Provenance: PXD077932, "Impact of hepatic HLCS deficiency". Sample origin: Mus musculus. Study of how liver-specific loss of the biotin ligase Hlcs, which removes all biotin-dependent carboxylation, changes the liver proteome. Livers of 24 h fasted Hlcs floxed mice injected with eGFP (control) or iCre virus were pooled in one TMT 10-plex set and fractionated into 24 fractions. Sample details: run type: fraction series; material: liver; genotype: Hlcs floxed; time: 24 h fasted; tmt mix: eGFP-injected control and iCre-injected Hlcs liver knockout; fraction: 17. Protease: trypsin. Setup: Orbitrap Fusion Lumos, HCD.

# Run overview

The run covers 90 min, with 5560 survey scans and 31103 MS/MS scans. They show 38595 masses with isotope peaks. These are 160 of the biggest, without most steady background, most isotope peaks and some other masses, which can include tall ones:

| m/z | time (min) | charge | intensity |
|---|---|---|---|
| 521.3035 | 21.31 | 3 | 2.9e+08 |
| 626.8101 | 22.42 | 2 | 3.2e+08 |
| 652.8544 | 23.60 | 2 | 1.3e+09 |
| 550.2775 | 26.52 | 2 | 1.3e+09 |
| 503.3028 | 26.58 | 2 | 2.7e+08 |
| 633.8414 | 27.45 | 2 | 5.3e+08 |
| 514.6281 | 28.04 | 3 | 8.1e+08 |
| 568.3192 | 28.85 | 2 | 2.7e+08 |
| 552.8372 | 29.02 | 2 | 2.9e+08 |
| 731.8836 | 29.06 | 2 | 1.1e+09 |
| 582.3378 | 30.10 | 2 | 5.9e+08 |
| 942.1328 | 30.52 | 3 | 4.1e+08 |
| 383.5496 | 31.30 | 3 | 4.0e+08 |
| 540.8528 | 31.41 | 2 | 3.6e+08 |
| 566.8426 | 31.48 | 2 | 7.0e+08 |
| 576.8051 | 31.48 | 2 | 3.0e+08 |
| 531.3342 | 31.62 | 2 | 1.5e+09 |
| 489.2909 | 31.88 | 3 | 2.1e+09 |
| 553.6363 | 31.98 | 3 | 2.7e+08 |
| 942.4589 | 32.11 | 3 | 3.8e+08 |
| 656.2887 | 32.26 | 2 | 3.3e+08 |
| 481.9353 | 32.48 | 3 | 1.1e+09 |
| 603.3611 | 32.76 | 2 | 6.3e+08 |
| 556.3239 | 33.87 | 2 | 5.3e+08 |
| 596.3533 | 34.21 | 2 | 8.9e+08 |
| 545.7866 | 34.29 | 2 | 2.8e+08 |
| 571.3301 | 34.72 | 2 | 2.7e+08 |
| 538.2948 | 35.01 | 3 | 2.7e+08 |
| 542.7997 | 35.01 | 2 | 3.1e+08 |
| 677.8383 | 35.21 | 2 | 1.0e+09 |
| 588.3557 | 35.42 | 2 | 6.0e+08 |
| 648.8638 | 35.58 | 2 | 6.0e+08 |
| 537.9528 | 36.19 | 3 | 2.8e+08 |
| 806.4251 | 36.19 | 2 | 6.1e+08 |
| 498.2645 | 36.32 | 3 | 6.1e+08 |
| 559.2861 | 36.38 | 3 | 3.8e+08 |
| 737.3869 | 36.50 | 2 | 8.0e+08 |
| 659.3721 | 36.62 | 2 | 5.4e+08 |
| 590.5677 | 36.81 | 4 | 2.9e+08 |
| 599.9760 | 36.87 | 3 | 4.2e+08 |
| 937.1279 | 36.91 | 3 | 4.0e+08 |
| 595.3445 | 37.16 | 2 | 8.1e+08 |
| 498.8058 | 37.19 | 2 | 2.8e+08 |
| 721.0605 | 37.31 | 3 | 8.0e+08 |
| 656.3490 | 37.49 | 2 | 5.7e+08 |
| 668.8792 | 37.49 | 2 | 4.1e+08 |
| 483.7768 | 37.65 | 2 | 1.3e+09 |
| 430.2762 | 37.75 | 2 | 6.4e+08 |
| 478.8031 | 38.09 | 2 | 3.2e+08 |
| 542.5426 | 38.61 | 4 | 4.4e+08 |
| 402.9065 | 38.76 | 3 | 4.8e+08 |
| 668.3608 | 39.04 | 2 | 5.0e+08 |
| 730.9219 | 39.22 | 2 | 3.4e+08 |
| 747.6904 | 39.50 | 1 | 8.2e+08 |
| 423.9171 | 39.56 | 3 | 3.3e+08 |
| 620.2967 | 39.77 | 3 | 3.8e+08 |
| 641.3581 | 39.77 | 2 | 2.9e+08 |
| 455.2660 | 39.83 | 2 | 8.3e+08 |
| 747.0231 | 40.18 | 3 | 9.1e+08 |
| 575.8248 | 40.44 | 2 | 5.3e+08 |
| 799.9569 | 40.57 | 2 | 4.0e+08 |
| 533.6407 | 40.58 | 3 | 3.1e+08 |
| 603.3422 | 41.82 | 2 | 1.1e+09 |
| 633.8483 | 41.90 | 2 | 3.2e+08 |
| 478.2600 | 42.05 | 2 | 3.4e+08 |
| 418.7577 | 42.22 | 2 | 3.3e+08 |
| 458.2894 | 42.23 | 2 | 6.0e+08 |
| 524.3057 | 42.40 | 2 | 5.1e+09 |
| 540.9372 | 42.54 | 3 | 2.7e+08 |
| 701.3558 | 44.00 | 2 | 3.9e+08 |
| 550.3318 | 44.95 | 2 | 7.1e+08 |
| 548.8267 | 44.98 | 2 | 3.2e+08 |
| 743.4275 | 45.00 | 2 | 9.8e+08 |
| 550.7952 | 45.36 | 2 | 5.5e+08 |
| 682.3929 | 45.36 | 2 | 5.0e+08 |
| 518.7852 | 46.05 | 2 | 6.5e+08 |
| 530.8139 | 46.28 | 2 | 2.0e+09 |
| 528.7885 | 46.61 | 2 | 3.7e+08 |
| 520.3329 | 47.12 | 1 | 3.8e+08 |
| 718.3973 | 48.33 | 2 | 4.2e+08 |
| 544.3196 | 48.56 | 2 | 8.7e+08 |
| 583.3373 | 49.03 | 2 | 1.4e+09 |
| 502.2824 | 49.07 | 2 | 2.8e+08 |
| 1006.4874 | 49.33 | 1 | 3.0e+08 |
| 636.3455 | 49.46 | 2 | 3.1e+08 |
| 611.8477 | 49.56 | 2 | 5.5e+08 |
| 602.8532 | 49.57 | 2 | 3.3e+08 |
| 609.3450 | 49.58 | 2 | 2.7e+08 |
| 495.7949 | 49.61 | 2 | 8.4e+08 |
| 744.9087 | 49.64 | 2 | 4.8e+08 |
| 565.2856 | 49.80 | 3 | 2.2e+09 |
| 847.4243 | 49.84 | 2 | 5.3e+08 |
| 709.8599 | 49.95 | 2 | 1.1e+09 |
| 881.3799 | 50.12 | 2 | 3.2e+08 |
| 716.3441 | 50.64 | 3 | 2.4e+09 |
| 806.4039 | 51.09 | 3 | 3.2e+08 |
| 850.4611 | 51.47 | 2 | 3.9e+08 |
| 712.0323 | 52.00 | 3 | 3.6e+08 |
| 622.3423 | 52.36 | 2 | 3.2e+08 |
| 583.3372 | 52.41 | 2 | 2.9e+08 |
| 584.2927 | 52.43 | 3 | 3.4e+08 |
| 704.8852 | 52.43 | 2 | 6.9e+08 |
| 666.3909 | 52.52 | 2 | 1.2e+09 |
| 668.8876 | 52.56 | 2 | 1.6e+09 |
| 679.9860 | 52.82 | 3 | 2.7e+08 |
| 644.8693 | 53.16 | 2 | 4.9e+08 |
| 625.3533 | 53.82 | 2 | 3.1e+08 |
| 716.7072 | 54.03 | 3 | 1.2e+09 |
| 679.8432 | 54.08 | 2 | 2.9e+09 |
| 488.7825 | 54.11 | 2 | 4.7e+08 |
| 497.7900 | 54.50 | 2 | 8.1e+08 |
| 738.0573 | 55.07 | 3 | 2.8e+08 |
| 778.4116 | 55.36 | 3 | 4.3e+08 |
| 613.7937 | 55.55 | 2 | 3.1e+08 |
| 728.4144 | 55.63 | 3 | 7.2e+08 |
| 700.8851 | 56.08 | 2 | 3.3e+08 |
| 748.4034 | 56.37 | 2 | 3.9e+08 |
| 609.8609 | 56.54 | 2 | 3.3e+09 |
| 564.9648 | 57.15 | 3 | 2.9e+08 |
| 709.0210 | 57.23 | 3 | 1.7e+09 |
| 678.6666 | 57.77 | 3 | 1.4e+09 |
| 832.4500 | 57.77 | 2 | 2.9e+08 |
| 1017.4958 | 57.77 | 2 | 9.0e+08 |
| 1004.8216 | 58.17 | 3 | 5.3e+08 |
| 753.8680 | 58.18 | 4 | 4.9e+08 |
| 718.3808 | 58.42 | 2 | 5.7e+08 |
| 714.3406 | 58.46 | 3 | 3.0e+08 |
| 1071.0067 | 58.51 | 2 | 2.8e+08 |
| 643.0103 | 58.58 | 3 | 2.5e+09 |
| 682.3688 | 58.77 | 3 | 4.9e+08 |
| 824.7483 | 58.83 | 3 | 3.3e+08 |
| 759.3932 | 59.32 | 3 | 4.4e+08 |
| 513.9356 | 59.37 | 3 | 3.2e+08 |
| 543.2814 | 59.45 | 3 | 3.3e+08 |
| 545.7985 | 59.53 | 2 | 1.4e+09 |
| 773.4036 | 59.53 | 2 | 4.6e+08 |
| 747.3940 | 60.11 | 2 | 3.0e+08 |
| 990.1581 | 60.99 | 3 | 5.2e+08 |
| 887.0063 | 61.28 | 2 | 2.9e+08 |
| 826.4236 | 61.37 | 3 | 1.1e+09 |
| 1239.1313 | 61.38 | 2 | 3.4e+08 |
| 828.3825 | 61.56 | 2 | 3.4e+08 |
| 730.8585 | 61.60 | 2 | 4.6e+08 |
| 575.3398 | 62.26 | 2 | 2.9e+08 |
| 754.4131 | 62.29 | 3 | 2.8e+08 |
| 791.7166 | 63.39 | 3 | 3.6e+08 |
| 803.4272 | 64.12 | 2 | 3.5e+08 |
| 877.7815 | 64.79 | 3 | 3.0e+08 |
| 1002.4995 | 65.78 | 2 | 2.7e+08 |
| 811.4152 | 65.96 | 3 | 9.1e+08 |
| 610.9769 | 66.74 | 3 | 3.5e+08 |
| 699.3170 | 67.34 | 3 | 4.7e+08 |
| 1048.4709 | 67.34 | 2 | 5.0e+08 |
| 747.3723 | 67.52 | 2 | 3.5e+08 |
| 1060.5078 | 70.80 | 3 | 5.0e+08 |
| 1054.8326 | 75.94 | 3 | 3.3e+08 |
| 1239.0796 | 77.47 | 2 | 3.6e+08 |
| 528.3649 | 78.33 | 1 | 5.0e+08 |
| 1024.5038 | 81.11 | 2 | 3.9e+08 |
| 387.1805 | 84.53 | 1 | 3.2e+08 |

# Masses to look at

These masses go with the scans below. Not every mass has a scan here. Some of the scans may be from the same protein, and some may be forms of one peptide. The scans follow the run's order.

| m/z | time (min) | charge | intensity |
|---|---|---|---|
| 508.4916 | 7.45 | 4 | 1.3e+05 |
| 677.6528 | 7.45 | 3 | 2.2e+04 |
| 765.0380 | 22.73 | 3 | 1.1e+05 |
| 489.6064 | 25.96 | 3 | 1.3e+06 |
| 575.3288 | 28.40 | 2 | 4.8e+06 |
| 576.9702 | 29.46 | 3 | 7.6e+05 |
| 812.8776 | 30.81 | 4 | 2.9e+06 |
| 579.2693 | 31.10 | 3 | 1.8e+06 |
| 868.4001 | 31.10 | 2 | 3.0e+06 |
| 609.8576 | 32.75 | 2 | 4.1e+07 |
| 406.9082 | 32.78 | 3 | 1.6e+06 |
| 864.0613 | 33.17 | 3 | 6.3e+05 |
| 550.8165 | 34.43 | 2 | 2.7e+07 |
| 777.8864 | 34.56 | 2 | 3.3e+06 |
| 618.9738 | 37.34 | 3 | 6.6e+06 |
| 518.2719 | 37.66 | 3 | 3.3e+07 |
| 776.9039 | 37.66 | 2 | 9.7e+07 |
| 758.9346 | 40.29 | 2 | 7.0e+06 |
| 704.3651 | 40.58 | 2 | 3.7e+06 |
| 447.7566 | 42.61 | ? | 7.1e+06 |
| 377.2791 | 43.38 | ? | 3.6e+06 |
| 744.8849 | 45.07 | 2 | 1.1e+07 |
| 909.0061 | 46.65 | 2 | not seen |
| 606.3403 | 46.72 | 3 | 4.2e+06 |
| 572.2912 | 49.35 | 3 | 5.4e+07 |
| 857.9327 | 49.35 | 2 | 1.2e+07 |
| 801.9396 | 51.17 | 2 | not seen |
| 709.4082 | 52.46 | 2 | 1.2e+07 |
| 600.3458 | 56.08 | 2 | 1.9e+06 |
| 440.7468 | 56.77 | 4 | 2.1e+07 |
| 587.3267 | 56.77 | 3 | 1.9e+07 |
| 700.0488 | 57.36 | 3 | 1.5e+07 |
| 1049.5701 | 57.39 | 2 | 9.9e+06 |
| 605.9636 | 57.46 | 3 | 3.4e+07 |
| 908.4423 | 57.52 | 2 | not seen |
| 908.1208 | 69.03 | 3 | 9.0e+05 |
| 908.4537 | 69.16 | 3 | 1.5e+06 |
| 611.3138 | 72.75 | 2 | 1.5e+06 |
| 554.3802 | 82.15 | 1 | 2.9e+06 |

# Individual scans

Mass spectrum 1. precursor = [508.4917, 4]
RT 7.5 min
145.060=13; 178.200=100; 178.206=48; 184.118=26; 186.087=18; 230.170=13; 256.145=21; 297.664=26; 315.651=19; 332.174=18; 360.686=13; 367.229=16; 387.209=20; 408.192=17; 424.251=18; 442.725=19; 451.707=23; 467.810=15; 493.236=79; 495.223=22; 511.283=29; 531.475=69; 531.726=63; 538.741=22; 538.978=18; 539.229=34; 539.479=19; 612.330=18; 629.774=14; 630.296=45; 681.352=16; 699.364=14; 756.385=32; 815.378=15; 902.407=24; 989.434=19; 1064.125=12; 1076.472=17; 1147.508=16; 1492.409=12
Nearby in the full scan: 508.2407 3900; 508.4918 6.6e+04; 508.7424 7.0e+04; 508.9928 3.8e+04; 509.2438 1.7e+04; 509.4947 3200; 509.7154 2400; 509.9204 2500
Leading candidate: (tmt)-HGSTSGQASSSGQHGSSSR, 99%
Marked peaks: 145.060 internal GS; 184.118 b1^2+; 186.087 internal GQ; 230.170 intact tag; 256.145 b3^2+; 297.664 b4-H2O^2+; 315.651 y6^2+; 367.229 b1; 408.192 y8^2+; 424.251 b2; 442.725 b7^2+; 451.707 y9^2+; 493.236 y5; 495.223 y10^2+; 511.283 b3; 538.741 y11^2+; 612.330 b4; 629.774 y13-NH3^2+; 630.296 y6; 681.352 b5-H2O; 699.364 b5; 756.385 b6; 815.378 y8; 902.407 y9; 989.434 y10; 1076.472 y11; 1147.508 y12

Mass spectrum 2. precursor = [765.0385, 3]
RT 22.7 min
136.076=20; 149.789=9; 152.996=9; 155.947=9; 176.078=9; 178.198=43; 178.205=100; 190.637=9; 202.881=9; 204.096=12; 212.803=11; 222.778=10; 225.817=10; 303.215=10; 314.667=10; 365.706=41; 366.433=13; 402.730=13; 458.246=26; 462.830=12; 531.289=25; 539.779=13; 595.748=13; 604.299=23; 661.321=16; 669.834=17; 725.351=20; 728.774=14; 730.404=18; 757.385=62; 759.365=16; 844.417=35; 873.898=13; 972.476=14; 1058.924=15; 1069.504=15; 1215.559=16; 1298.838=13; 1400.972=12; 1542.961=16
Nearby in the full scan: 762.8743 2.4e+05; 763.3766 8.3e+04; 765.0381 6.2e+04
Leading candidate: (tmt)-RAASDGQYENQSPEATSPR, 90%
Marked peaks: 136.076 Y immonium; 365.706 b5^2+; 458.246 b7^2+; 531.289 y5; 539.779 b8^2+; 604.299 b9^2+; 661.321 b10^2+; 725.351 b11^2+; 730.404 b5; 757.385 y7; 759.365 precursor-NH3^3+; 844.417 y8; 972.476 y9; 1215.559 y11

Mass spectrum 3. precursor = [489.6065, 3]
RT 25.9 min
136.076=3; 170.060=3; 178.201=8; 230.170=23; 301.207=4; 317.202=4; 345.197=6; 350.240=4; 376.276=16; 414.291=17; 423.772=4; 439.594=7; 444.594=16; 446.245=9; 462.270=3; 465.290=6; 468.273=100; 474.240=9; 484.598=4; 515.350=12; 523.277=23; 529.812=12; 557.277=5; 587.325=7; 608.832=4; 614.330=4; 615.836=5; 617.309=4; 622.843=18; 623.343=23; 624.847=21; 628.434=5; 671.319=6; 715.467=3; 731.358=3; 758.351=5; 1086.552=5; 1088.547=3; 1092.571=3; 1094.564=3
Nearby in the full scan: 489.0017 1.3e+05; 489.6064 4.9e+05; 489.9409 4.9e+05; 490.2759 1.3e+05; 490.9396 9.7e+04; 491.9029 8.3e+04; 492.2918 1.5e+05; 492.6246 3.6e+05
Leading candidate: (tmt)-DEM(ox)NSLRK(tmt), 99%
Marked peaks: 230.170 intact tag; 317.202 a1; 345.197 b1; 376.276 y1; 423.772 y5^2+; 446.245 a2; 468.273 precursor-CH4SO^3+; 474.240 b2; 515.350 y2-NH3; 557.277 b3-CH4SO; 628.434 y3-NH3; 671.319 b4-CH4SO; 715.467 y4-NH3; 758.351 b5-CH4SO

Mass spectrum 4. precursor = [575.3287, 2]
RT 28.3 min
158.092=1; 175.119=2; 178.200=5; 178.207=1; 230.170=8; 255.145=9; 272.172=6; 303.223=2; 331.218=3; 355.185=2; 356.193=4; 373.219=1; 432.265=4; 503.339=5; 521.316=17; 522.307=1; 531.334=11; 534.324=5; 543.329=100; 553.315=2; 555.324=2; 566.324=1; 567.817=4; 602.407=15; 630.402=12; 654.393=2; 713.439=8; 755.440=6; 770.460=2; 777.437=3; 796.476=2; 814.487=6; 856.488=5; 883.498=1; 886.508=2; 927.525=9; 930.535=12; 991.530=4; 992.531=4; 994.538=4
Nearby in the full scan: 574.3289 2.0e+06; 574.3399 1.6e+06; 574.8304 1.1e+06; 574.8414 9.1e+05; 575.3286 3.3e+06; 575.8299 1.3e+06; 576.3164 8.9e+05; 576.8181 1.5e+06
Leading candidate: (tmt)-TTVVM(ox)TPR, 99%
Marked peaks: 158.092 y1-NH3; 175.119 y1; 230.170 intact tag; 255.145 y2-NH3; 272.172 y2; 303.223 a1; 331.218 b1; 356.193 y3-NH3; 373.219 y3; 432.265 b2; 503.339 a3; 531.334 b3; 543.329 precursor-CH4SO^2+; 555.324 y5-CH4SO; 566.324 precursor-H2O^2+; 602.407 a4; 630.402 b4; 654.393 y6-CH4SO; 713.439 b5-CH4SO; 755.440 y7-CH4SO; 777.437 b5; 814.487 b6-CH4SO

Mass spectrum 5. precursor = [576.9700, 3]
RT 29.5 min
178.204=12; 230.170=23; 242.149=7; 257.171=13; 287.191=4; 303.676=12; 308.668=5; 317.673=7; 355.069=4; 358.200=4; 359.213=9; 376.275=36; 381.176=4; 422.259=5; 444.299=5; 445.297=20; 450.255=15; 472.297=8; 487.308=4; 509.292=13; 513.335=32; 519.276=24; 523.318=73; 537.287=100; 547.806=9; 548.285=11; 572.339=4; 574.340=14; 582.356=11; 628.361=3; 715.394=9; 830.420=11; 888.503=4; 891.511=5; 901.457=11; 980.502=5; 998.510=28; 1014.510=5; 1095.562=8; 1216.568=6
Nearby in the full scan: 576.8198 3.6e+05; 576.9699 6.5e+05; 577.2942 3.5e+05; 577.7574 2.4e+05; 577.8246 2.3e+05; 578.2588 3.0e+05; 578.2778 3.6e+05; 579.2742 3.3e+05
Leading candidate: (tmt)-GYSPPPADSDHK(tmt), 99%
Marked peaks: 230.170 intact tag; 257.171 y2^2+; 287.191 b1; 358.200 y4^2+; 376.275 y1; 381.176 internal PPAD; 422.259 a2; 450.255 b2; 509.292 a3; 513.335 y2; 519.276 b3-H2O; 537.287 b3; 548.285 y8^2+; 628.361 y3; 715.394 y4; 830.420 y5; 901.457 y6; 980.502 y7-H2O; 998.510 y7; 1014.510 b8; 1095.562 y8; 1216.568 b10

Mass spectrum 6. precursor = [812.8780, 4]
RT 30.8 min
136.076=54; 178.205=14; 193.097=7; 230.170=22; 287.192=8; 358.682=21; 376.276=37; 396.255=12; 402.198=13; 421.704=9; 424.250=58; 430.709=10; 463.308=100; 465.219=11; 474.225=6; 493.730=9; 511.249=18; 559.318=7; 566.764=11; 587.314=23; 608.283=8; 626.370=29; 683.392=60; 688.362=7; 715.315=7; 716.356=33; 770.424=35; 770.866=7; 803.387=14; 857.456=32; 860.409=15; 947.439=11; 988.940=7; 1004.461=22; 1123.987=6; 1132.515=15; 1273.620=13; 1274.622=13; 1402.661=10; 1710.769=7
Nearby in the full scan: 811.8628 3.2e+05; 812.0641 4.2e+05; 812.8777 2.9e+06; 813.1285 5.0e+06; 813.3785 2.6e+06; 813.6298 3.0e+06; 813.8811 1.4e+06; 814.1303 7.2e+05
Leading candidate: (tmt)-GHYESGSGQTSGFGQHESGSGQSSGYSK(tmt), 99%
Marked peaks: 136.076 Y immonium; 230.170 intact tag; 287.192 b1; 358.682 b4^2+; 376.276 y1; 396.255 a2; 402.198 b5^2+; 421.704 b6-H2O^2+; 424.250 b2; 430.709 b6^2+; 463.308 y2; 465.219 b7-H2O^2+; 474.225 b7^2+; 493.730 b8-H2O^2+; 559.318 a3; 566.764 b9^2+; 587.314 b3; 608.283 b10-H2O^2+; 626.370 y3; 683.392 y4; 688.362 a4; 716.356 b4; 770.424 y5; 803.387 b5; 857.456 y6; 860.409 b6; 947.439 b7; 1004.461 b8; 1123.987 b21-NH3^2+; 1132.515 b9; 1273.620 y11; 1274.622 y11 iso1; 1402.661 y12

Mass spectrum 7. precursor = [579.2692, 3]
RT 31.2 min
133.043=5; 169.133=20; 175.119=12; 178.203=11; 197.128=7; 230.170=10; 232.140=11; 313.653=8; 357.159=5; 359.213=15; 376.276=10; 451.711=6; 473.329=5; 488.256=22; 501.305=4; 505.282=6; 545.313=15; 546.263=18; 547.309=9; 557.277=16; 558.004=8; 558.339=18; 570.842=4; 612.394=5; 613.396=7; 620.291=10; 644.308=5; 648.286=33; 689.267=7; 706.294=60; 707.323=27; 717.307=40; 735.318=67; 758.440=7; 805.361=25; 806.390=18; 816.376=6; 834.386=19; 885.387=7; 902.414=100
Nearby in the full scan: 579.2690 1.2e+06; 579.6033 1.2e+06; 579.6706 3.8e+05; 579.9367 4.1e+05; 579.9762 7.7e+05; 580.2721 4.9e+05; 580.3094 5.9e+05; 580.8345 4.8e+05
Leading candidate: (tmt)-EEC(cam)SVPVC(cam)GQEGR, 99%
Marked peaks: 133.043 C(cam) immonium; 169.133 internal VP-CO; 175.119 y1; 197.128 internal VP; 230.170 intact tag; 232.140 y2; 357.159 internal PVC(cam); 359.213 b1; 451.711 y8^2+; 488.256 b2; 546.263 y5; 620.291 a3; 648.286 b3; 689.267 y6-NH3; 706.294 y6; 707.323 a4; 717.307 b4-H2O; 735.318 b4; 805.361 y7; 806.390 a5; 816.376 b5-H2O; 834.386 b5; 885.387 y8-NH3; 902.414 y8

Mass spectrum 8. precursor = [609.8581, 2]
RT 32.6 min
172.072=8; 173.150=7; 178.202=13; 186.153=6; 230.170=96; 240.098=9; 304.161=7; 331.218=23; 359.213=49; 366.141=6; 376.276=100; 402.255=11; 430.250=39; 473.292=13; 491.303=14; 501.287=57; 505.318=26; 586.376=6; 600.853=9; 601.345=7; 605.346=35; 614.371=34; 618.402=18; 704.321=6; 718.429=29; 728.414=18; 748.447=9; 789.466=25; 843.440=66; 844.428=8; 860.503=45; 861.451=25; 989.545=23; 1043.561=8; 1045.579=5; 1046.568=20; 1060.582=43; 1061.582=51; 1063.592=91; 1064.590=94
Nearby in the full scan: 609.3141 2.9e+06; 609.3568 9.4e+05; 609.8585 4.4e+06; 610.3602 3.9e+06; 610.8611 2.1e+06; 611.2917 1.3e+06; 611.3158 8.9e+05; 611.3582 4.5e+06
Leading candidate: (tmt)-EAALNDK(tmt), 99%
Marked peaks: 230.170 intact tag; 331.218 a1; 359.213 b1; 376.276 y1; 402.255 a2; 430.250 b2; 473.292 a3; 491.303 y2; 501.287 b3; 586.376 a4; 600.853 precursor-H2O^2+; 601.345 precursor-NH3^2+; 605.346 y3; 614.371 b4; 718.429 y4; 728.414 b5; 789.466 y5; 843.440 b6; 860.503 y6

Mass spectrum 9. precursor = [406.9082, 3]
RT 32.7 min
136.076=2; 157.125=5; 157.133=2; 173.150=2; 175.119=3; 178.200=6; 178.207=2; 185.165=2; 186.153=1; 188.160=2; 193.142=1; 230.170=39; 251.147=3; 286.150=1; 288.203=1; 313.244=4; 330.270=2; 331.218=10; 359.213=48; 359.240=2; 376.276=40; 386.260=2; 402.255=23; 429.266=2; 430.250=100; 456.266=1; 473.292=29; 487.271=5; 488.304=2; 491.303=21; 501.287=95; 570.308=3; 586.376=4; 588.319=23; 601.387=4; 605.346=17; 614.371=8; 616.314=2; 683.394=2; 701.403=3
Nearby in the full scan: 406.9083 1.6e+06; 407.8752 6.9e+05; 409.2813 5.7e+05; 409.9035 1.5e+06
Same neutral mass as scan 8, in a different charge state and at about the same time. Recurring here: that scan's b1, b2, b3, b4, y1, y2 and y3.
Leading candidate: (tmt)-EAALNDK(tmt), 98%
Marked peaks: 230.170 intact tag; 331.218 a1; 359.213 b1; 376.276 y1; 402.255 a2; 430.250 b2; 473.292 a3; 491.303 y2; 501.287 b3; 586.376 a4; 588.319 y3-NH3; 605.346 y3; 614.371 b4; 701.403 y4-NH3

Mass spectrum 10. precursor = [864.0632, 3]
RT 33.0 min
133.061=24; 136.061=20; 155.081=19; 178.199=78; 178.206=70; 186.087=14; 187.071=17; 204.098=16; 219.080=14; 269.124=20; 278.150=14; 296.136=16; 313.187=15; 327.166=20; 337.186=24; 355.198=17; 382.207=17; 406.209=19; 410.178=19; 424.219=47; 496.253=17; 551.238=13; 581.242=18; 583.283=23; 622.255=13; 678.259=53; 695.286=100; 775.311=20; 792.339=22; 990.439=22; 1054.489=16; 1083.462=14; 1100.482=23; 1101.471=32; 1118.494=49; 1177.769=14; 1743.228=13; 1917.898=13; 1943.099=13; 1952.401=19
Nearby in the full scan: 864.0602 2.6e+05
Leading candidate: GTHNGNNPPTQP(ox)GLSPNGLNSGQMAN, 90%
Marked peaks: 133.061 y1; 186.087 y2-H2O; 187.071 y2-NH3; 204.098 y2; 269.124 internal PNG; 296.136 b3; 327.166 internal PTQ; 355.198 internal GLSP; 382.207 internal PNGL; 410.178 b4; 424.219 internal PPTQ; 496.253 internal PNGLN; 551.238 b11-NH3^2+; 581.242 b6; 583.283 internal PNGLNS; 678.259 b7-NH3; 695.286 b7; 775.311 b8-NH3; 792.339 b8; 990.439 b10; 1100.482 b11-H2O; 1101.471 b11-NH3; 1118.494 b11

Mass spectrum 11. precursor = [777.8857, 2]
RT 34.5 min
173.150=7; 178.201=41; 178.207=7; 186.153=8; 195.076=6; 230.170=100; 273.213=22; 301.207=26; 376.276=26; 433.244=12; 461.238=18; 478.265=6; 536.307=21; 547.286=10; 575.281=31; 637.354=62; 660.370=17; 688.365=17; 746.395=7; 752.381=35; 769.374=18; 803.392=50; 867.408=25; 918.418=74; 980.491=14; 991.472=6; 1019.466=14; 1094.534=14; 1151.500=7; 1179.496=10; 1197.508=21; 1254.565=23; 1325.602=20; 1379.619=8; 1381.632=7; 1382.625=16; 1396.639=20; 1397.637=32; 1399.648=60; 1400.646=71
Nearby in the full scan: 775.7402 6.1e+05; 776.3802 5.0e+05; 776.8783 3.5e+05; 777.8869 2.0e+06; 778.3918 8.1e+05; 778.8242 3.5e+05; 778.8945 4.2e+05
Leading candidate: (tmt)-AC(cam)NLDDTC(cam)K(tmt), 99%
Marked peaks: 230.170 intact tag; 273.213 a1; 301.207 b1; 376.276 y1; 433.244 a2; 461.238 b2; 536.307 y2; 547.286 a3; 575.281 b3; 637.354 y3; 660.370 a4; 688.365 b4; 752.381 y4; 769.374 precursor-NH3^2+; 803.392 b5; 867.408 y5; 918.418 b6; 980.491 y6; 991.472 a7; 1019.466 b7; 1094.534 y7; 1151.500 a8; 1179.496 b8; 1254.565 y8

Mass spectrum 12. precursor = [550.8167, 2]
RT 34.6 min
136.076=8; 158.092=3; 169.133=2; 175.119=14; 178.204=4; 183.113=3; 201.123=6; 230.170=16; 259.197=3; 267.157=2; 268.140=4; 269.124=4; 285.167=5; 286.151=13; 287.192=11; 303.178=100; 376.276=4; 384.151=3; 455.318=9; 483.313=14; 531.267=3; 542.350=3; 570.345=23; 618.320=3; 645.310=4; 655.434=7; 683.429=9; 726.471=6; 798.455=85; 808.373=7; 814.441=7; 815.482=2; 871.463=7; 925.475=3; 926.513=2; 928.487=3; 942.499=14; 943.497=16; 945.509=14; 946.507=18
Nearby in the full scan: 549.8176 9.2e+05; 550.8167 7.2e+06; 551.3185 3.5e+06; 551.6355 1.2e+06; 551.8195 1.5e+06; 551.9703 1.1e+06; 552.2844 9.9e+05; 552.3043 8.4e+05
Leading candidate: (tmt)-GPVSLDQR, 99%
Marked peaks: 158.092 y1-NH3; 175.119 y1; 183.113 internal SL-H2O; 201.123 internal SL; 230.170 intact tag; 259.197 a1; 285.167 y2-H2O; 286.151 y2-NH3; 287.192 b1; 303.178 y2; 455.318 a3; 483.313 b3; 542.350 a4; 570.345 b4; 618.320 y5; 655.434 a5; 683.429 b5; 798.455 b6; 814.441 y7; 926.513 b7

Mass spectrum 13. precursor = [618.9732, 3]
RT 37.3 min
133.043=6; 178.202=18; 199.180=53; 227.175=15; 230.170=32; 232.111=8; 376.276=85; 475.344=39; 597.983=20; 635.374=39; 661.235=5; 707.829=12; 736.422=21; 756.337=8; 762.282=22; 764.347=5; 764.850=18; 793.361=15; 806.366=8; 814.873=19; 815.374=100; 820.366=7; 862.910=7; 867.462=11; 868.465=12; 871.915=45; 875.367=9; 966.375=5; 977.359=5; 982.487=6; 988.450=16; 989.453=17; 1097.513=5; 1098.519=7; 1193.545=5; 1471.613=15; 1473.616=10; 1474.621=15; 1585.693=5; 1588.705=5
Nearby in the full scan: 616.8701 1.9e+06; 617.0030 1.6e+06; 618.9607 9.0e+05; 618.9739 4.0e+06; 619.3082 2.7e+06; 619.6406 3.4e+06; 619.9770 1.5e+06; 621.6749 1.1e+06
Leading candidate: no peptide assigned

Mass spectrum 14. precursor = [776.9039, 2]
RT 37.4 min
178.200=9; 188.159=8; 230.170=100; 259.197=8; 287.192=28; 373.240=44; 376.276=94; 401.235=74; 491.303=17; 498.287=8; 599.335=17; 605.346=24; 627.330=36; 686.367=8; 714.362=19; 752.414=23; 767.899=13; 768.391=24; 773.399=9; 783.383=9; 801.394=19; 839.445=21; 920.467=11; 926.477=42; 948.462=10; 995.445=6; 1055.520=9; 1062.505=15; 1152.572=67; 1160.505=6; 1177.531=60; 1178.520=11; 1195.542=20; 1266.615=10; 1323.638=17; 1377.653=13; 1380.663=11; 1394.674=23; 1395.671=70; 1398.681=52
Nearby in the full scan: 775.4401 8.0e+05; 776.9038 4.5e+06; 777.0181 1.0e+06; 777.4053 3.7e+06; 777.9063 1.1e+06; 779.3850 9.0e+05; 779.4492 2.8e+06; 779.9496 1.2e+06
Leading candidate: (tmt)-GNPESSFNDK(tmt), 99%
Marked peaks: 230.170 intact tag; 259.197 a1; 287.192 b1; 373.240 a2; 376.276 y1; 401.235 b2; 491.303 y2; 498.287 b3; 599.335 a4; 605.346 y3; 627.330 b4; 686.367 a5; 714.362 b5; 752.414 y4; 767.899 precursor-H2O^2+; 768.391 precursor-NH3^2+; 773.399 a6; 783.383 b6-H2O; 801.394 b6; 839.445 y5; 920.467 a7; 926.477 y6; 948.462 b7; 1055.520 y7; 1062.505 b8; 1152.572 y8; 1160.505 b9-NH3; 1177.531 b9; 1266.615 y9

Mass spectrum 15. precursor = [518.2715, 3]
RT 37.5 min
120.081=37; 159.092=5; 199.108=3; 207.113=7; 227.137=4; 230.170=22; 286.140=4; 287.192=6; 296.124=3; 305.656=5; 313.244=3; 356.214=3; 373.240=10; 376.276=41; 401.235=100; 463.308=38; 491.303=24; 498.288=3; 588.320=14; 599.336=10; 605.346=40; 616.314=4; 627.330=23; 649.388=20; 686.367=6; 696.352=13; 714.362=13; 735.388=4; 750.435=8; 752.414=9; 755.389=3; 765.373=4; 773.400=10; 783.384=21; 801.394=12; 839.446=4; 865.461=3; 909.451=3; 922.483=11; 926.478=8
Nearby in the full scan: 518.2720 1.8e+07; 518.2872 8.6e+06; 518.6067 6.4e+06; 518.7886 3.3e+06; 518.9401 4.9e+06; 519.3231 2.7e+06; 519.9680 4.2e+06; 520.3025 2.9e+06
Same neutral mass as scan 14, at another charge and at about the same time. The peaks in common include that scan's b5, b6, y1, y2, y3, y4, y5 and y6.
Leading candidate: (tmt)-GNPESSFNDK(tmt), 99%
Marked peaks: 120.081 F immonium; 230.170 intact tag; 287.192 b1; 373.240 a2; 376.276 y1; 401.235 b2; 491.303 y2; 498.288 b3; 588.320 y3-NH3; 599.336 a4; 605.346 y3; 627.330 b4; 686.367 a5; 696.352 b5-H2O; 714.362 b5; 735.388 y4-NH3; 752.414 y4; 773.400 a6; 783.384 b6-H2O; 801.394 b6; 839.446 y5; 909.451 y6-NH3; 926.478 y6

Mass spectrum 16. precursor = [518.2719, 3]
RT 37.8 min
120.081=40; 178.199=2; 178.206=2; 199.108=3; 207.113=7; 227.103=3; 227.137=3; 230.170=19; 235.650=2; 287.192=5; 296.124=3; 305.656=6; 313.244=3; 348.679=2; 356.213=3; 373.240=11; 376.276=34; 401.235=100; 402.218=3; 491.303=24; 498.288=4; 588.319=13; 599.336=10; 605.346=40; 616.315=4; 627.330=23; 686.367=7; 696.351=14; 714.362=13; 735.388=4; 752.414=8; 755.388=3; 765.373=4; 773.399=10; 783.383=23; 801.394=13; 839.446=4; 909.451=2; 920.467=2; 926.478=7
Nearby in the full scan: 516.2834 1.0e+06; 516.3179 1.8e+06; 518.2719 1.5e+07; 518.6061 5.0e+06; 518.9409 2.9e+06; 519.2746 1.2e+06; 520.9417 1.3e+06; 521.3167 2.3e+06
The same neutral mass as scan 14, at another charge and at about the same time. The peaks in common include that scan's b5, b6, y1, y2, y3, y4, y5 and y6.
Leading candidate: (tmt)-GNPESSFNDK(tmt), 99%
Marked peaks: 120.081 F immonium; 199.108 internal PE-CO; 227.103 internal PE; 230.170 intact tag; 287.192 b1; 373.240 a2; 376.276 y1; 401.235 b2; 491.303 y2; 498.288 b3; 588.319 y3-NH3; 599.336 a4; 605.346 y3; 627.330 b4; 686.367 a5; 696.351 b5-H2O; 714.362 b5; 735.388 y4-NH3; 752.414 y4; 773.399 a6; 783.383 b6-H2O; 801.394 b6; 839.446 y5; 909.451 y6-NH3; 926.478 y6

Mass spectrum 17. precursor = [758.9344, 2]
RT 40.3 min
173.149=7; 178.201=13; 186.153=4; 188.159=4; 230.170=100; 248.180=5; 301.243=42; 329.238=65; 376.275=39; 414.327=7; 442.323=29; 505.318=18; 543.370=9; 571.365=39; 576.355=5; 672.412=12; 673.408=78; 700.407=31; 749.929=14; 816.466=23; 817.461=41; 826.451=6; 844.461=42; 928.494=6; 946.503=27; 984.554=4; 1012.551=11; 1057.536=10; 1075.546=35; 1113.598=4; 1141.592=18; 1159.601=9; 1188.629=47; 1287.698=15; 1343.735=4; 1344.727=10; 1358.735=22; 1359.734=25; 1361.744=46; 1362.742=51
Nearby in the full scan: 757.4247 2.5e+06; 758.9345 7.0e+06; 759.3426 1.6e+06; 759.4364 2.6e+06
Leading candidate: (tmt)-VIEEGSPAEK(tmt), 99%
Marked peaks: 230.170 intact tag; 301.243 a1; 329.238 b1; 376.275 y1; 414.327 a2; 442.323 b2; 505.318 y2; 543.370 a3; 571.365 b3; 576.355 y3; 672.412 a4; 673.408 y4; 700.407 b4; 749.929 precursor-H2O^2+; 816.466 a6; 817.461 y6; 826.451 b6-H2O; 844.461 b6; 928.494 y7-H2O; 946.503 y7; 984.554 a8; 1012.551 b8; 1057.536 y8-H2O; 1075.546 y8; 1113.598 a9; 1141.592 b9; 1188.629 y9

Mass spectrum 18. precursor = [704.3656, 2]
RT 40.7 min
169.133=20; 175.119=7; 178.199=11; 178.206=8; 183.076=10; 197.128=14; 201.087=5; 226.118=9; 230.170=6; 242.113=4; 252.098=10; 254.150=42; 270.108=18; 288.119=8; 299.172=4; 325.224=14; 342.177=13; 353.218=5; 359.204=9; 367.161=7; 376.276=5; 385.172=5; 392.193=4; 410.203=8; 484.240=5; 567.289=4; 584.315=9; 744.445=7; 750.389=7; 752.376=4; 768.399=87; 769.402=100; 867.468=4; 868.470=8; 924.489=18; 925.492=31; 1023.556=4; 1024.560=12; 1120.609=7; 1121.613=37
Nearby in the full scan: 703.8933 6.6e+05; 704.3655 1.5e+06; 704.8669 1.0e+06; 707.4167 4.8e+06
Leading candidate: (ac)-ASSPVGVPSPQPSR, 99%
Marked peaks: 175.119 y1; 183.076 b2-H2O; 201.087 b2; 254.150 internal PVG; 270.108 b3-H2O; 288.119 b3; 342.177 y3-NH3; 353.218 internal PVGV; 359.204 y3; 367.161 b4-H2O; 385.172 b4; 410.203 internal PSPQ; 484.240 b5; 567.289 y5-NH3; 584.315 y5; 750.389 y7-H2O; 768.399 y7; 867.468 y8; 924.489 y9; 1023.556 y10; 1120.609 y11

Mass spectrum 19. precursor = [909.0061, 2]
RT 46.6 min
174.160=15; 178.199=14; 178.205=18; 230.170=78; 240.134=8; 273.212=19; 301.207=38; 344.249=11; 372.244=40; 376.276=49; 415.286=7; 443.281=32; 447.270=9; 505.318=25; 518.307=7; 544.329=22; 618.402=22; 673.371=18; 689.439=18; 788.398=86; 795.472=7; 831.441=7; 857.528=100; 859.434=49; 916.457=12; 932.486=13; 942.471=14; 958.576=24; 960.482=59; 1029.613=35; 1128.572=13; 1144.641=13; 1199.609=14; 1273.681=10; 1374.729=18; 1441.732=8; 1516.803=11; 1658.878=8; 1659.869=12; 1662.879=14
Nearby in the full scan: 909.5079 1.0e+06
Leading candidate: (tmt)-AAATEDATPAALEK(tmt), 99%
Marked peaks: 230.170 intact tag; 240.134 internal PAA; 273.212 a1; 301.207 b1; 344.249 a2; 372.244 b2; 376.276 y1; 415.286 a3; 443.281 b3; 505.318 y2; 544.329 b4; 618.402 y3; 673.371 b5; 689.439 y4; 788.398 b6; 831.441 a7; 857.528 y6; 859.434 b7; 932.486 a8; 942.471 b8-H2O; 958.576 y7; 960.482 b8; 1029.613 y8; 1128.572 b10; 1144.641 y9; 1199.609 b11; 1273.681 y10; 1374.729 y11; 1441.732 b13; 1516.803 y13

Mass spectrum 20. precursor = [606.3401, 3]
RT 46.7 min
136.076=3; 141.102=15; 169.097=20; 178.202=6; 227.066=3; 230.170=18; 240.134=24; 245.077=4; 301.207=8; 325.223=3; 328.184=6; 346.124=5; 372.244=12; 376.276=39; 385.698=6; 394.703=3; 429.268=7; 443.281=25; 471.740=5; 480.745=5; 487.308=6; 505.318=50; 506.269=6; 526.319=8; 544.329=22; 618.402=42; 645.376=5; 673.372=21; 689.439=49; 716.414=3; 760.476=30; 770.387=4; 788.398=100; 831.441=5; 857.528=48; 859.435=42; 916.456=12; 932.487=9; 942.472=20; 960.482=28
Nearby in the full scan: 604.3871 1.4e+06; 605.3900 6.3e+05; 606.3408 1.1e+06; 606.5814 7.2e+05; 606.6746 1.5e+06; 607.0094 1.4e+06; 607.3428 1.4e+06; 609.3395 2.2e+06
The same neutral mass as scan 19, at another charge and at about the same time. The peaks in common include scan 19's b6, b7, b8, y1, y2, y3, y4 and y6.
Leading candidate: (tmt)-AAATEDATPAALEK(tmt), 99%
Marked peaks: 141.102 internal PA-CO; 169.097 internal PA; 227.066 internal ED-H2O; 230.170 intact tag; 240.134 internal PAA; 245.077 internal ED; 301.207 b1; 346.124 internal TED; 372.244 b2; 376.276 y1; 429.268 y6^2+; 443.281 b3; 487.308 y2-H2O; 505.318 y2; 526.319 b4-H2O; 544.329 b4; 618.402 y3; 645.376 a5; 673.372 b5; 689.439 y4; 760.476 y5; 770.387 b6-H2O; 788.398 b6; 831.441 a7; 857.528 y6; 859.435 b7; 932.487 a8; 942.472 b8-H2O; 960.482 b8

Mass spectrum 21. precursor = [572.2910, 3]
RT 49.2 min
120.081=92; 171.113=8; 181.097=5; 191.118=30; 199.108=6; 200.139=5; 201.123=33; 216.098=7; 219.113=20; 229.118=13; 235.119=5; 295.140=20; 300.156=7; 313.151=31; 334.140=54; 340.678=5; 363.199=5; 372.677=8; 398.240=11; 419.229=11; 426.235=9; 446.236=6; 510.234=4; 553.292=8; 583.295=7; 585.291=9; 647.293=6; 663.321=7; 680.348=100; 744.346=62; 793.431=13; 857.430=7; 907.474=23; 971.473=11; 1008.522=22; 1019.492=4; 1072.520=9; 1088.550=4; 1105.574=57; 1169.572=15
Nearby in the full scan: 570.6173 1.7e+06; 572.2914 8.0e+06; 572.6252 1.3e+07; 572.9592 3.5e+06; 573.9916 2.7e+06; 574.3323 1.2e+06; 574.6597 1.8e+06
Leading candidate: FADIVPTNLPHM(ox)TSR, 99%
Marked peaks: 120.081 F immonium; 171.113 internal PT-CO; 181.097 internal PT-H2O; 191.118 a2; 199.108 internal PT; 201.123 internal DI-CO; 216.098 internal TN; 219.113 b2; 229.118 internal DI; 235.119 internal PH; 295.140 internal PTN-H2O; 300.156 internal ADI; 313.151 internal PTN; 334.140 b3; 340.678 y6-CH4SO^2+; 363.199 y3; 372.677 y6^2+; 426.235 internal PTNL; 446.236 y4-CH4SO; 510.234 y4; 553.292 y10-CH4SO^2+; 583.295 y5-CH4SO; 585.291 y10^2+; 647.293 y5; 680.348 y6-CH4SO; 744.346 y6; 793.431 y7-CH4SO; 857.430 y7; 907.474 y8-CH4SO; 971.473 y8; 1008.522 y9-CH4SO; 1072.520 y9; 1105.574 y10-CH4SO; 1169.572 y10

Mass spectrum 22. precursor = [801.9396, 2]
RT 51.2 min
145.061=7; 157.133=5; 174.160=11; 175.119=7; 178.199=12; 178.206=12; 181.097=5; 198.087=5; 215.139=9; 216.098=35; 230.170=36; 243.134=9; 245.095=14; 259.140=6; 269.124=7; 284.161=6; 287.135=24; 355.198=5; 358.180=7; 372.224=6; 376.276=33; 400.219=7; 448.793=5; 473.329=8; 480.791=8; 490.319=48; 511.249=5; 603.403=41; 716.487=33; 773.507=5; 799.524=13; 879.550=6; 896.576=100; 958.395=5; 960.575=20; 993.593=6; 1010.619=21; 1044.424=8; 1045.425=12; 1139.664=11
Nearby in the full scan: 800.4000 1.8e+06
Leading candidate: SGAALENPM(ox)LLNK(tmt), 95%
Marked peaks: 145.061 b2; 198.087 b3-H2O; 215.139 internal LE-CO; 216.098 b3; 230.170 intact tag; 243.134 internal LE; 245.095 internal PM(ox); 259.140 a4; 269.124 b4-H2O; 287.135 b4; 358.180 internal PM(ox)L; 372.224 a5; 376.276 y1; 400.219 b5; 448.793 y6-CH4SO^2+; 480.791 y6^2+; 490.319 y2; 511.249 b6-H2O; 603.403 y3; 716.487 y4; 799.524 y5-CH4SO; 896.576 y6-CH4SO; 960.575 y6; 1010.619 y7-CH4SO; 1139.664 y8-CH4SO

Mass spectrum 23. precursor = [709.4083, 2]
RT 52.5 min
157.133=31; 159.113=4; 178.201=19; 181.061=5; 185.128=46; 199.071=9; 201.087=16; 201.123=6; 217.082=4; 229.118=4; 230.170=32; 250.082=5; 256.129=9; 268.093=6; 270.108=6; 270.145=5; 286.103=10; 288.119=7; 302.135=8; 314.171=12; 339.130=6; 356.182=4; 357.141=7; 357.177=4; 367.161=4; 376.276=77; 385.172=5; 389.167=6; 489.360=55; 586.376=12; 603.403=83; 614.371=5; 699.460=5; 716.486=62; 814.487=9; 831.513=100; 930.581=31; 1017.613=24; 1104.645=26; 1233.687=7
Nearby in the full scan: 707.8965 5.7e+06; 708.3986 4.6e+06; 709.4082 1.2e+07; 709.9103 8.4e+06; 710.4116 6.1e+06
Leading candidate: LAESSVDLNLK(tmt), 99%
Marked peaks: 157.133 a2; 185.128 b2; 199.071 internal ES-H2O; 201.087 internal AE; 201.123 internal DL-CO; 217.082 internal ES; 229.118 internal DL; 230.170 intact tag; 270.108 internal AES-H2O; 288.119 internal AES; 302.135 internal SVD; 314.171 b3; 376.276 y1; 389.167 internal SSVD; 489.360 y2; 586.376 y3-NH3; 603.403 y3; 699.460 y4-NH3; 716.486 y4; 814.487 y5-NH3; 831.513 y5; 930.581 y6; 1017.613 y7; 1104.645 y8; 1233.687 y9

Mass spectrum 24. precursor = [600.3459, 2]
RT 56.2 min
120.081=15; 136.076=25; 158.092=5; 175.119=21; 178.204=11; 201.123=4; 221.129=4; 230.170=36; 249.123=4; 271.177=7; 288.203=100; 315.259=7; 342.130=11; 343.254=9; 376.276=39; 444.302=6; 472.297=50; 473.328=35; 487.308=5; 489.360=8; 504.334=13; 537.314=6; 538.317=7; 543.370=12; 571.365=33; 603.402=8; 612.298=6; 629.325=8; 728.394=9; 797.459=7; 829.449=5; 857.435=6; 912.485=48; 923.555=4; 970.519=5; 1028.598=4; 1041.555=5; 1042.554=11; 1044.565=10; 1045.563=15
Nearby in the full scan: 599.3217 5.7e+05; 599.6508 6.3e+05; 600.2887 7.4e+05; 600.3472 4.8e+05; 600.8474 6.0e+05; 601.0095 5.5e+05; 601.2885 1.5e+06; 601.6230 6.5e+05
Leading candidate: (tmt)-LEVPEDLR, 90% / (tmt)-LEVPEDIR, 10%
Leucine and isoleucine cannot be told apart here.
Marked peaks for the leading candidate: 158.092 y1-NH3; 175.119 y1; 230.170 intact tag; 271.177 y2-NH3; 288.203 y2; 315.259 a1; 342.130 internal PED; 343.254 b1; 444.302 a2; 472.297 b2; 543.370 a3; 571.365 b3; 612.298 y5-NH3; 629.325 y5; 728.394 y6; 797.459 b5; 857.435 y7; 912.485 b6

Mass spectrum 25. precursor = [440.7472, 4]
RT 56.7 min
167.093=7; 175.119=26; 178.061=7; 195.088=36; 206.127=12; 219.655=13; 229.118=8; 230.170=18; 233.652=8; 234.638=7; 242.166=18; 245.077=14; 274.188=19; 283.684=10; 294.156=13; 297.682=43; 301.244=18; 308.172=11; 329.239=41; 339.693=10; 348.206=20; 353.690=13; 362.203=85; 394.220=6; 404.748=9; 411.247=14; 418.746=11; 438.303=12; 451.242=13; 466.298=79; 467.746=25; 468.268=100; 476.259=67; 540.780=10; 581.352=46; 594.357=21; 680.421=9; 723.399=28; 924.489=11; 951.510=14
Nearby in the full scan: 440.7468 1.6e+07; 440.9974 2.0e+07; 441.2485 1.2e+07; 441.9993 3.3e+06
Leading candidate: (tmt)-VHQEIDEVIGHVR, 99%
Marked peaks: 167.093 internal GH-CO; 175.119 y1; 195.088 internal GH; 206.127 y3^2+; 229.118 internal ID; 230.170 intact tag; 233.652 b2^2+; 234.638 y4^2+; 245.077 internal DE; 274.188 y2; 294.156 internal GHV; 297.682 b3^2+; 301.244 a1; 308.172 internal IGH; 329.239 b1; 353.690 b4-NH3^2+; 362.203 b4^2+; 394.220 y3-NH3; 411.247 y3; 418.746 b5^2+; 438.303 a2; 451.242 y4-NH3; 466.298 b2; 467.746 b6-NH3^2+; 468.268 y4; 476.259 b6^2+; 540.780 b7^2+; 581.352 y5; 594.357 b3; 680.421 y6; 723.399 b4; 924.489 y8; 951.510 b6

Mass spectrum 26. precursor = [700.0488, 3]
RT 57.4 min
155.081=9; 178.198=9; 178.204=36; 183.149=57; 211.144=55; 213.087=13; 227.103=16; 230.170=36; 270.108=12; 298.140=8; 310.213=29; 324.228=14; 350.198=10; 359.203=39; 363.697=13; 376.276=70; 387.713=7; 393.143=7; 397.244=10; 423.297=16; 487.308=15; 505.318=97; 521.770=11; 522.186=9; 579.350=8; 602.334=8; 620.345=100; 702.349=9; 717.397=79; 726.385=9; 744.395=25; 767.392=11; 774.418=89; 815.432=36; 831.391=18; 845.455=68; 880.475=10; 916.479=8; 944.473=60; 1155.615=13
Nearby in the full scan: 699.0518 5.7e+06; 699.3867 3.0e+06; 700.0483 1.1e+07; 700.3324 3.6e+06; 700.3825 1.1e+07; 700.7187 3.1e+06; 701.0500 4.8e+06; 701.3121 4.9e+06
Leading candidate: IPIVSSM(ox)AEPLVAGPDEK(tmt), 99%
Marked peaks: 155.081 internal GP; 183.149 a2; 211.144 b2; 213.087 internal PD; 227.103 internal EP; 230.170 intact tag; 270.108 internal GPD; 298.140 internal AEP; 310.213 internal PIV; 324.228 b3; 350.198 y4-H2O^2+; 359.203 y4^2+; 376.276 y1; 387.713 y5^2+; 393.143 internal SSM(ox)A; 397.244 internal PIVS; 423.297 b4; 487.308 y2-H2O; 505.318 y2; 579.350 b6-H2O; 602.334 y3-H2O; 620.345 y3; 717.397 y4; 726.385 b7-H2O; 744.395 b7; 774.418 y5; 815.432 b8; 845.455 y6; 880.475 b9-CH4SO; 916.479 a9; 944.473 b9

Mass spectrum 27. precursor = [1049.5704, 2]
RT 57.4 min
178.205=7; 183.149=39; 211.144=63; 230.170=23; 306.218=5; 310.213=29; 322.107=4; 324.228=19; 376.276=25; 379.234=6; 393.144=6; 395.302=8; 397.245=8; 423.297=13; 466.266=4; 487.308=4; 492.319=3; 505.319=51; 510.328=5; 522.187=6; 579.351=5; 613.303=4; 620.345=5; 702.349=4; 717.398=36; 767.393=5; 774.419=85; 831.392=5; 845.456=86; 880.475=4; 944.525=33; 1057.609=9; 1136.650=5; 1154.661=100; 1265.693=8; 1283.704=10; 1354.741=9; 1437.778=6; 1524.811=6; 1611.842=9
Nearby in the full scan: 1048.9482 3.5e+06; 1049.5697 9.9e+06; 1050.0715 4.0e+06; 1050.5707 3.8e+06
The same neutral mass as scan 26, in a different charge state and at about the same time. Shared peaks include that scan's b3, b4, y1, y2, y3, y4, y5 and y6.
Leading candidate: IPIVSSM(ox)AEPLVAGPDEK(tmt), 99%
Marked peaks: 183.149 a2; 211.144 b2; 230.170 intact tag; 306.218 b3-H2O; 310.213 internal PIV; 322.107 internal SSM(ox); 324.228 b3; 376.276 y1; 393.144 internal SSM(ox)A; 395.302 a4; 397.245 internal PIVS; 423.297 b4; 487.308 y2-H2O; 492.319 b5-H2O; 505.319 y2; 510.328 b5; 579.351 b6-H2O; 620.345 y3; 717.398 y4; 774.419 y5; 845.456 y6; 880.475 b9-CH4SO; 944.525 y7; 1057.609 y8; 1136.650 y9-H2O; 1154.661 y9; 1265.693 y10-H2O; 1283.704 y10; 1354.741 y11; 1437.778 y12-CH4SO; 1524.811 y13-CH4SO; 1611.842 y14-CH4SO

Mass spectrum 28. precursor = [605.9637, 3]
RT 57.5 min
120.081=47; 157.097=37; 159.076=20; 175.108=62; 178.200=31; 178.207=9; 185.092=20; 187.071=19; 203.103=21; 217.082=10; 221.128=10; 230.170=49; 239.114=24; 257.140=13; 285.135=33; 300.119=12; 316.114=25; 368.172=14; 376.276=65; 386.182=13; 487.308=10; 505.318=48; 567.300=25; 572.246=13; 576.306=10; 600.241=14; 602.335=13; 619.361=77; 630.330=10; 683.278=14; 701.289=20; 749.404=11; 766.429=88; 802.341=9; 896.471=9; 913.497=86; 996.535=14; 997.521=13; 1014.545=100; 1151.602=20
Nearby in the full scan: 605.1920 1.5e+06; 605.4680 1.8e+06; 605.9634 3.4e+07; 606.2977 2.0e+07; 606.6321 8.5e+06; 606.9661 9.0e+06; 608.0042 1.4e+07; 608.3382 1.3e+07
Leading candidate: TTDAEFHTFFNEK(tmt), 99%
Marked peaks: 120.081 F immonium; 159.076 internal DA-CO; 175.108 a2; 185.092 b2-H2O; 187.071 internal DA; 203.103 b2; 217.082 internal TD; 230.170 intact tag; 239.114 internal HT; 257.140 internal FH-CO; 285.135 internal FH; 300.119 b3-H2O; 316.114 internal DAE; 368.172 internal FHT-H2O; 376.276 y1; 386.182 internal FHT; 487.308 y2-H2O; 505.318 y2; 567.300 y7-H2O^2+; 576.306 y7^2+; 602.335 y3-NH3; 619.361 y3; 749.404 y4-NH3; 766.429 y4; 802.341 b7; 896.471 y5-NH3; 913.497 y5; 996.535 y6-H2O; 997.521 y6-NH3; 1014.545 y6; 1151.602 y7

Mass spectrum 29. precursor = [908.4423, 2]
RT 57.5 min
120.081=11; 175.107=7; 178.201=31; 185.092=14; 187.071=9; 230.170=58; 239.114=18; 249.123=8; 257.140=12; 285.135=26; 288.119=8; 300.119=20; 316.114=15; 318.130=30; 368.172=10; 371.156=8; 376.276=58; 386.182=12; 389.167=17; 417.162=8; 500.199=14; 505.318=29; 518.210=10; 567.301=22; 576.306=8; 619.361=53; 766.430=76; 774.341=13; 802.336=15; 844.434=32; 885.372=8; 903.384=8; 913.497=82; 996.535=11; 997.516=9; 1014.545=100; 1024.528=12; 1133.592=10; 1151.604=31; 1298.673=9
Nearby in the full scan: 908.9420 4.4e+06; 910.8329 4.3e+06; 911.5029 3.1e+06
Same neutral mass as scan 28, in a different charge state and at about the same time. Shared peaks include that scan's y1, y2, y3, y4, y5, y6, y7 and y7^2+.
Leading candidate: TTDAEFHTFFNEK(tmt), 99%
Marked peaks: 120.081 F immonium; 175.107 a2; 185.092 b2-H2O; 187.071 internal DA; 230.170 intact tag; 239.114 internal HT; 249.123 internal TF; 257.140 internal FH-CO; 285.135 internal FH; 288.119 internal TDA; 300.119 b3-H2O; 316.114 internal DAE; 318.130 b3; 368.172 internal FHT-H2O; 371.156 b4-H2O; 376.276 y1; 386.182 internal FHT; 389.167 b4; 417.162 internal TDAE; 500.199 b5-H2O; 505.318 y2; 518.210 b5; 567.301 y7-H2O^2+; 576.306 y7^2+; 619.361 y3; 766.430 y4; 774.341 a7; 802.336 b7; 885.372 b8-H2O; 903.384 b8; 913.497 y5; 996.535 y6-H2O; 997.516 y6-NH3; 1014.545 y6; 1133.592 y7-H2O; 1151.604 y7; 1298.673 y8

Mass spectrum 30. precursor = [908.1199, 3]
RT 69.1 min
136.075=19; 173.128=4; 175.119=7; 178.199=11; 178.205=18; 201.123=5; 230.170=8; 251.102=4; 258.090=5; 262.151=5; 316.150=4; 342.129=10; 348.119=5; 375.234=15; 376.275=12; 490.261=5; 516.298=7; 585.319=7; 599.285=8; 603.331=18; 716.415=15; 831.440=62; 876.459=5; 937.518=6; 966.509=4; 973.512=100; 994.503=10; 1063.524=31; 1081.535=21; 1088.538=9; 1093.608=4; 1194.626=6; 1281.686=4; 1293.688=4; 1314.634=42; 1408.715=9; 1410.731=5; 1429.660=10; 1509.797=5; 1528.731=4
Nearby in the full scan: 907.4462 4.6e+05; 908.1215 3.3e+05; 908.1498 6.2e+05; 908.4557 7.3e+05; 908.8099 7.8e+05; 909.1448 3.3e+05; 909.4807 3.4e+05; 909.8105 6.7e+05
Leading candidate: (tmt)-GAGTSLDYSLVDPEDPC(cam)ILDISR, 99%
Marked peaks: 136.075 Y immonium; 173.128 internal SL-CO; 175.119 y1; 201.123 internal SL; 230.170 intact tag; 251.102 internal YS; 258.090 internal PC(cam); 262.151 y2; 316.150 internal SLD; 342.129 internal DPE; 375.234 y3; 490.261 y4; 516.298 b4; 585.319 b5-H2O; 599.285 internal PC(cam)ILD; 603.331 b5; 716.415 b6; 831.440 b7; 876.459 y7; 966.509 a8; 973.512 y8; 994.503 b8; 1063.524 b9-H2O; 1081.535 b9; 1088.538 y9; 1194.626 b10; 1293.688 b11; 1314.634 y11; 1408.715 b12; 1429.660 y12; 1528.731 y13

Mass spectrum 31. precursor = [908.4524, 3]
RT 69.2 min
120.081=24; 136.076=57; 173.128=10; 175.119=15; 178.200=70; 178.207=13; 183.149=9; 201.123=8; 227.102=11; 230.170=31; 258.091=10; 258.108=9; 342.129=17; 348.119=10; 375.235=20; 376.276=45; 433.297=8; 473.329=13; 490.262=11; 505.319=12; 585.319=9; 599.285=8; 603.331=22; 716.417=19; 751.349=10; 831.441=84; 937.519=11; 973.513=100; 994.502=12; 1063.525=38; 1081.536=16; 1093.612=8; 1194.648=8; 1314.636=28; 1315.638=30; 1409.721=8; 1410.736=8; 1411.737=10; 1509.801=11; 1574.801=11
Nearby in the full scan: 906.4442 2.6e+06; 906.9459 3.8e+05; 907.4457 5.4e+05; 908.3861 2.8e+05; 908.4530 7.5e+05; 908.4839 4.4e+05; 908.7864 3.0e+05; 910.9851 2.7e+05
Leading candidate: (tmt)-GAGTSLDYSLVDPEDPC(cam)ILDISR at M+1, 90%
Marked peaks: 136.076 Y immonium; 173.128 internal SL-CO; 175.119 y1; 201.123 internal SL; 227.102 internal PE; 230.170 intact tag; 258.091 internal PC(cam); 342.129 internal DPE; 375.235 y3; 490.262 y4; 585.319 b5-H2O; 599.285 internal PC(cam)ILD; 603.331 b5; 716.417 b6; 831.441 b7; 973.513 y8; 994.502 b8; 1063.525 b9-H2O; 1081.536 b9; 1314.636 y11; 1315.638 y11 iso1

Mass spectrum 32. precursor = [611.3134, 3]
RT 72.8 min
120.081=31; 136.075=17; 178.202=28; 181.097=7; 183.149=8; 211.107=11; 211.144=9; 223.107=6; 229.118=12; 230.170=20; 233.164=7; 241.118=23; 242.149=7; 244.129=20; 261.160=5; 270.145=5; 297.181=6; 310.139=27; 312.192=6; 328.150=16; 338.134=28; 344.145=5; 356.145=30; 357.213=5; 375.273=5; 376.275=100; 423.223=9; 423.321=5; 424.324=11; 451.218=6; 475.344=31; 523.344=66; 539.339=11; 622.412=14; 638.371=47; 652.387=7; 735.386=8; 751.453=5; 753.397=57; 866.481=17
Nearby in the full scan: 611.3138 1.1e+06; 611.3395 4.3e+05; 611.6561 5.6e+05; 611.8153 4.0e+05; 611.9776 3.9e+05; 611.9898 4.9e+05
Leading candidate: no reliable match

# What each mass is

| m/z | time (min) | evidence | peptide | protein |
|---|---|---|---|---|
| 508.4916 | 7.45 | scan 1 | (tmt)-HGSTSGQASSSGQHGSSSR | HRNR of Homo sapiens, a contaminant |
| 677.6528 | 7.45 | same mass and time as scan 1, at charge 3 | (tmt)-HGSTSGQASSSGQHGSSSR | HRNR of Homo sapiens, a contaminant |
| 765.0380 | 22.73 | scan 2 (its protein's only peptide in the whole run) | (tmt)-RAASDGQYENQSPEATSPR | Tns1 (rests on one peptide) |
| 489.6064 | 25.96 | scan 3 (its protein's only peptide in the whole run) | (tmt)-DEM(ox)NSLRK(tmt) | Chkb (rests on one peptide) |
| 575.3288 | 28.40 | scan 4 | (tmt)-TTVVM(ox)TPR | F2 |
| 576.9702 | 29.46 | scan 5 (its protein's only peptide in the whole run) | (tmt)-GYSPPPADSDHK(tmt) | Scap (rests on one peptide) |
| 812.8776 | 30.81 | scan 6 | (tmt)-GHYESGSGQTSGFGQHESGSGQSSGYSK(tmt) | HRNR of Homo sapiens, a contaminant |
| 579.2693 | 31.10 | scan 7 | (tmt)-EEC(cam)SVPVC(cam)GQEGR | F2 |
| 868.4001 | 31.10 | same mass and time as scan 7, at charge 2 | (tmt)-EEC(cam)SVPVC(cam)GQEGR | F2 |
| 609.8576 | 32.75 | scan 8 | (tmt)-EAALNDK(tmt) | Pdzk1 |
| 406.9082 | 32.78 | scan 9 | (tmt)-EAALNDK(tmt) | Pdzk1 |
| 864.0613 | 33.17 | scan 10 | GTHNGNNPPTQP(ox)GLSPNGLNSGQMAN | Slc10a1 |
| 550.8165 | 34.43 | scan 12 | (tmt)-GPVSLDQR | Atg7 |
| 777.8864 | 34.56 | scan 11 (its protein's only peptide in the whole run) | (tmt)-AC(cam)NLDDTC(cam)K(tmt) | Gfra1 (rests on one peptide) |
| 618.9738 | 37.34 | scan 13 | unknown | - |
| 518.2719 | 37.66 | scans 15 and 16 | (tmt)-GNPESSFNDK(tmt) | Cyp2d26 |
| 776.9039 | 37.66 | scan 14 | (tmt)-GNPESSFNDK(tmt) | Cyp2d26 |
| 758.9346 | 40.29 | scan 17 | (tmt)-VIEEGSPAEK(tmt) | Pdzk1 |
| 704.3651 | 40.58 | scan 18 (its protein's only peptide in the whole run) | (ac)-ASSPVGVPSPQPSR | Sgk2 (rests on one peptide) |
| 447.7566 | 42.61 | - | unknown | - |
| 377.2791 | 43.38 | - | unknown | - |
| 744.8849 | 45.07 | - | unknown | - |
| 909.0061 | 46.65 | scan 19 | (tmt)-AAATEDATPAALEK(tmt) | Slc10a1 |
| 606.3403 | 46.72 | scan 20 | (tmt)-AAATEDATPAALEK(tmt) | Slc10a1 |
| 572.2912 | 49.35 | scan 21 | FADIVPTNLPHM(ox)TSR | Cyp2d26 |
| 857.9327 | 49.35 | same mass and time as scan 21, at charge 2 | FADIVPTNLPHM(ox)TSR | Cyp2d26 |
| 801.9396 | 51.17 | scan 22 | SGAALENPM(ox)LLNK(tmt) | Atg7 |
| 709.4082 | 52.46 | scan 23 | LAESSVDLNLK(tmt) | Atg7 |
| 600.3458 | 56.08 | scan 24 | (tmt)-LEVPEDLR | Fmr1 (or a close relative) |
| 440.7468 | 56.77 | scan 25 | (tmt)-VHQEIDEVIGHVR | Cyp2d26 |
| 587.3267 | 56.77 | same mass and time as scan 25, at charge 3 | (tmt)-VHQEIDEVIGHVR | Cyp2d26 |
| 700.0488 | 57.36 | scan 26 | IPIVSSM(ox)AEPLVAGPDEK(tmt) | Pdzk1 |
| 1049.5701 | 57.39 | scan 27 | IPIVSSM(ox)AEPLVAGPDEK(tmt) | Pdzk1 |
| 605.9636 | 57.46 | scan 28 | TTDAEFHTFFNEK(tmt) | F2 |
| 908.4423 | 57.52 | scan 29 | TTDAEFHTFFNEK(tmt) | F2 |
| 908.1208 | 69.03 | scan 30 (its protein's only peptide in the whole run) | (tmt)-GAGTSLDYSLVDPEDPC(cam)ILDISR | Klhdc7a (rests on one peptide) |
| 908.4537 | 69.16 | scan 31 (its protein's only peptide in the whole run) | (tmt)-GAGTSLDYSLVDPEDPC(cam)ILDISR at M+1 | Klhdc7a (rests on one peptide) |
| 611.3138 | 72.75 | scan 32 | unknown | - |
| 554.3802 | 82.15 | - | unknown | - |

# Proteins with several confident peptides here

- Scans 1 and 6: 2 peptides of Hornerin (HRNR, Q86YZ3, Homo sapiens), a common contaminant. These scans cover residues 336-363 and 377-395 of its 2850 residues.
- Scans 4, 7, 28 and 29: 3 peptides of Prothrombin (F2, P19221). These scans cover residues 180-200 and 312-324 of its 618 residues.
- Scans 8, 9, 17, 26 and 27: 3 peptides of Na(+)/H(+) exchange regulatory cofactor NHE-RF3 (Pdzk1, Q9JIL4). These scans cover residues 37-46, 111-117 and 468-485 of its 519 residues.
- Scans 10, 19 and 20: 2 peptides of Hepatic sodium/bile acid cotransporter (Slc10a1, O08705). These scans cover residues 323-362 of its 362 residues.
- Scans 12, 22 and 23: 3 peptides of Ubiquitin-like modifier-activating enzyme ATG7 (Atg7, Q9D906). These scans cover residues 114-126, 160-167 and 324-334 of its 698 residues.
- Scans 14, 15, 16, 21 and 25: 3 peptides of Cytochrome P450 2D26 (Cyp2d26, Q8CIM7). These scans cover residues 287-296, 334-346 and 369-383 of its 500 residues.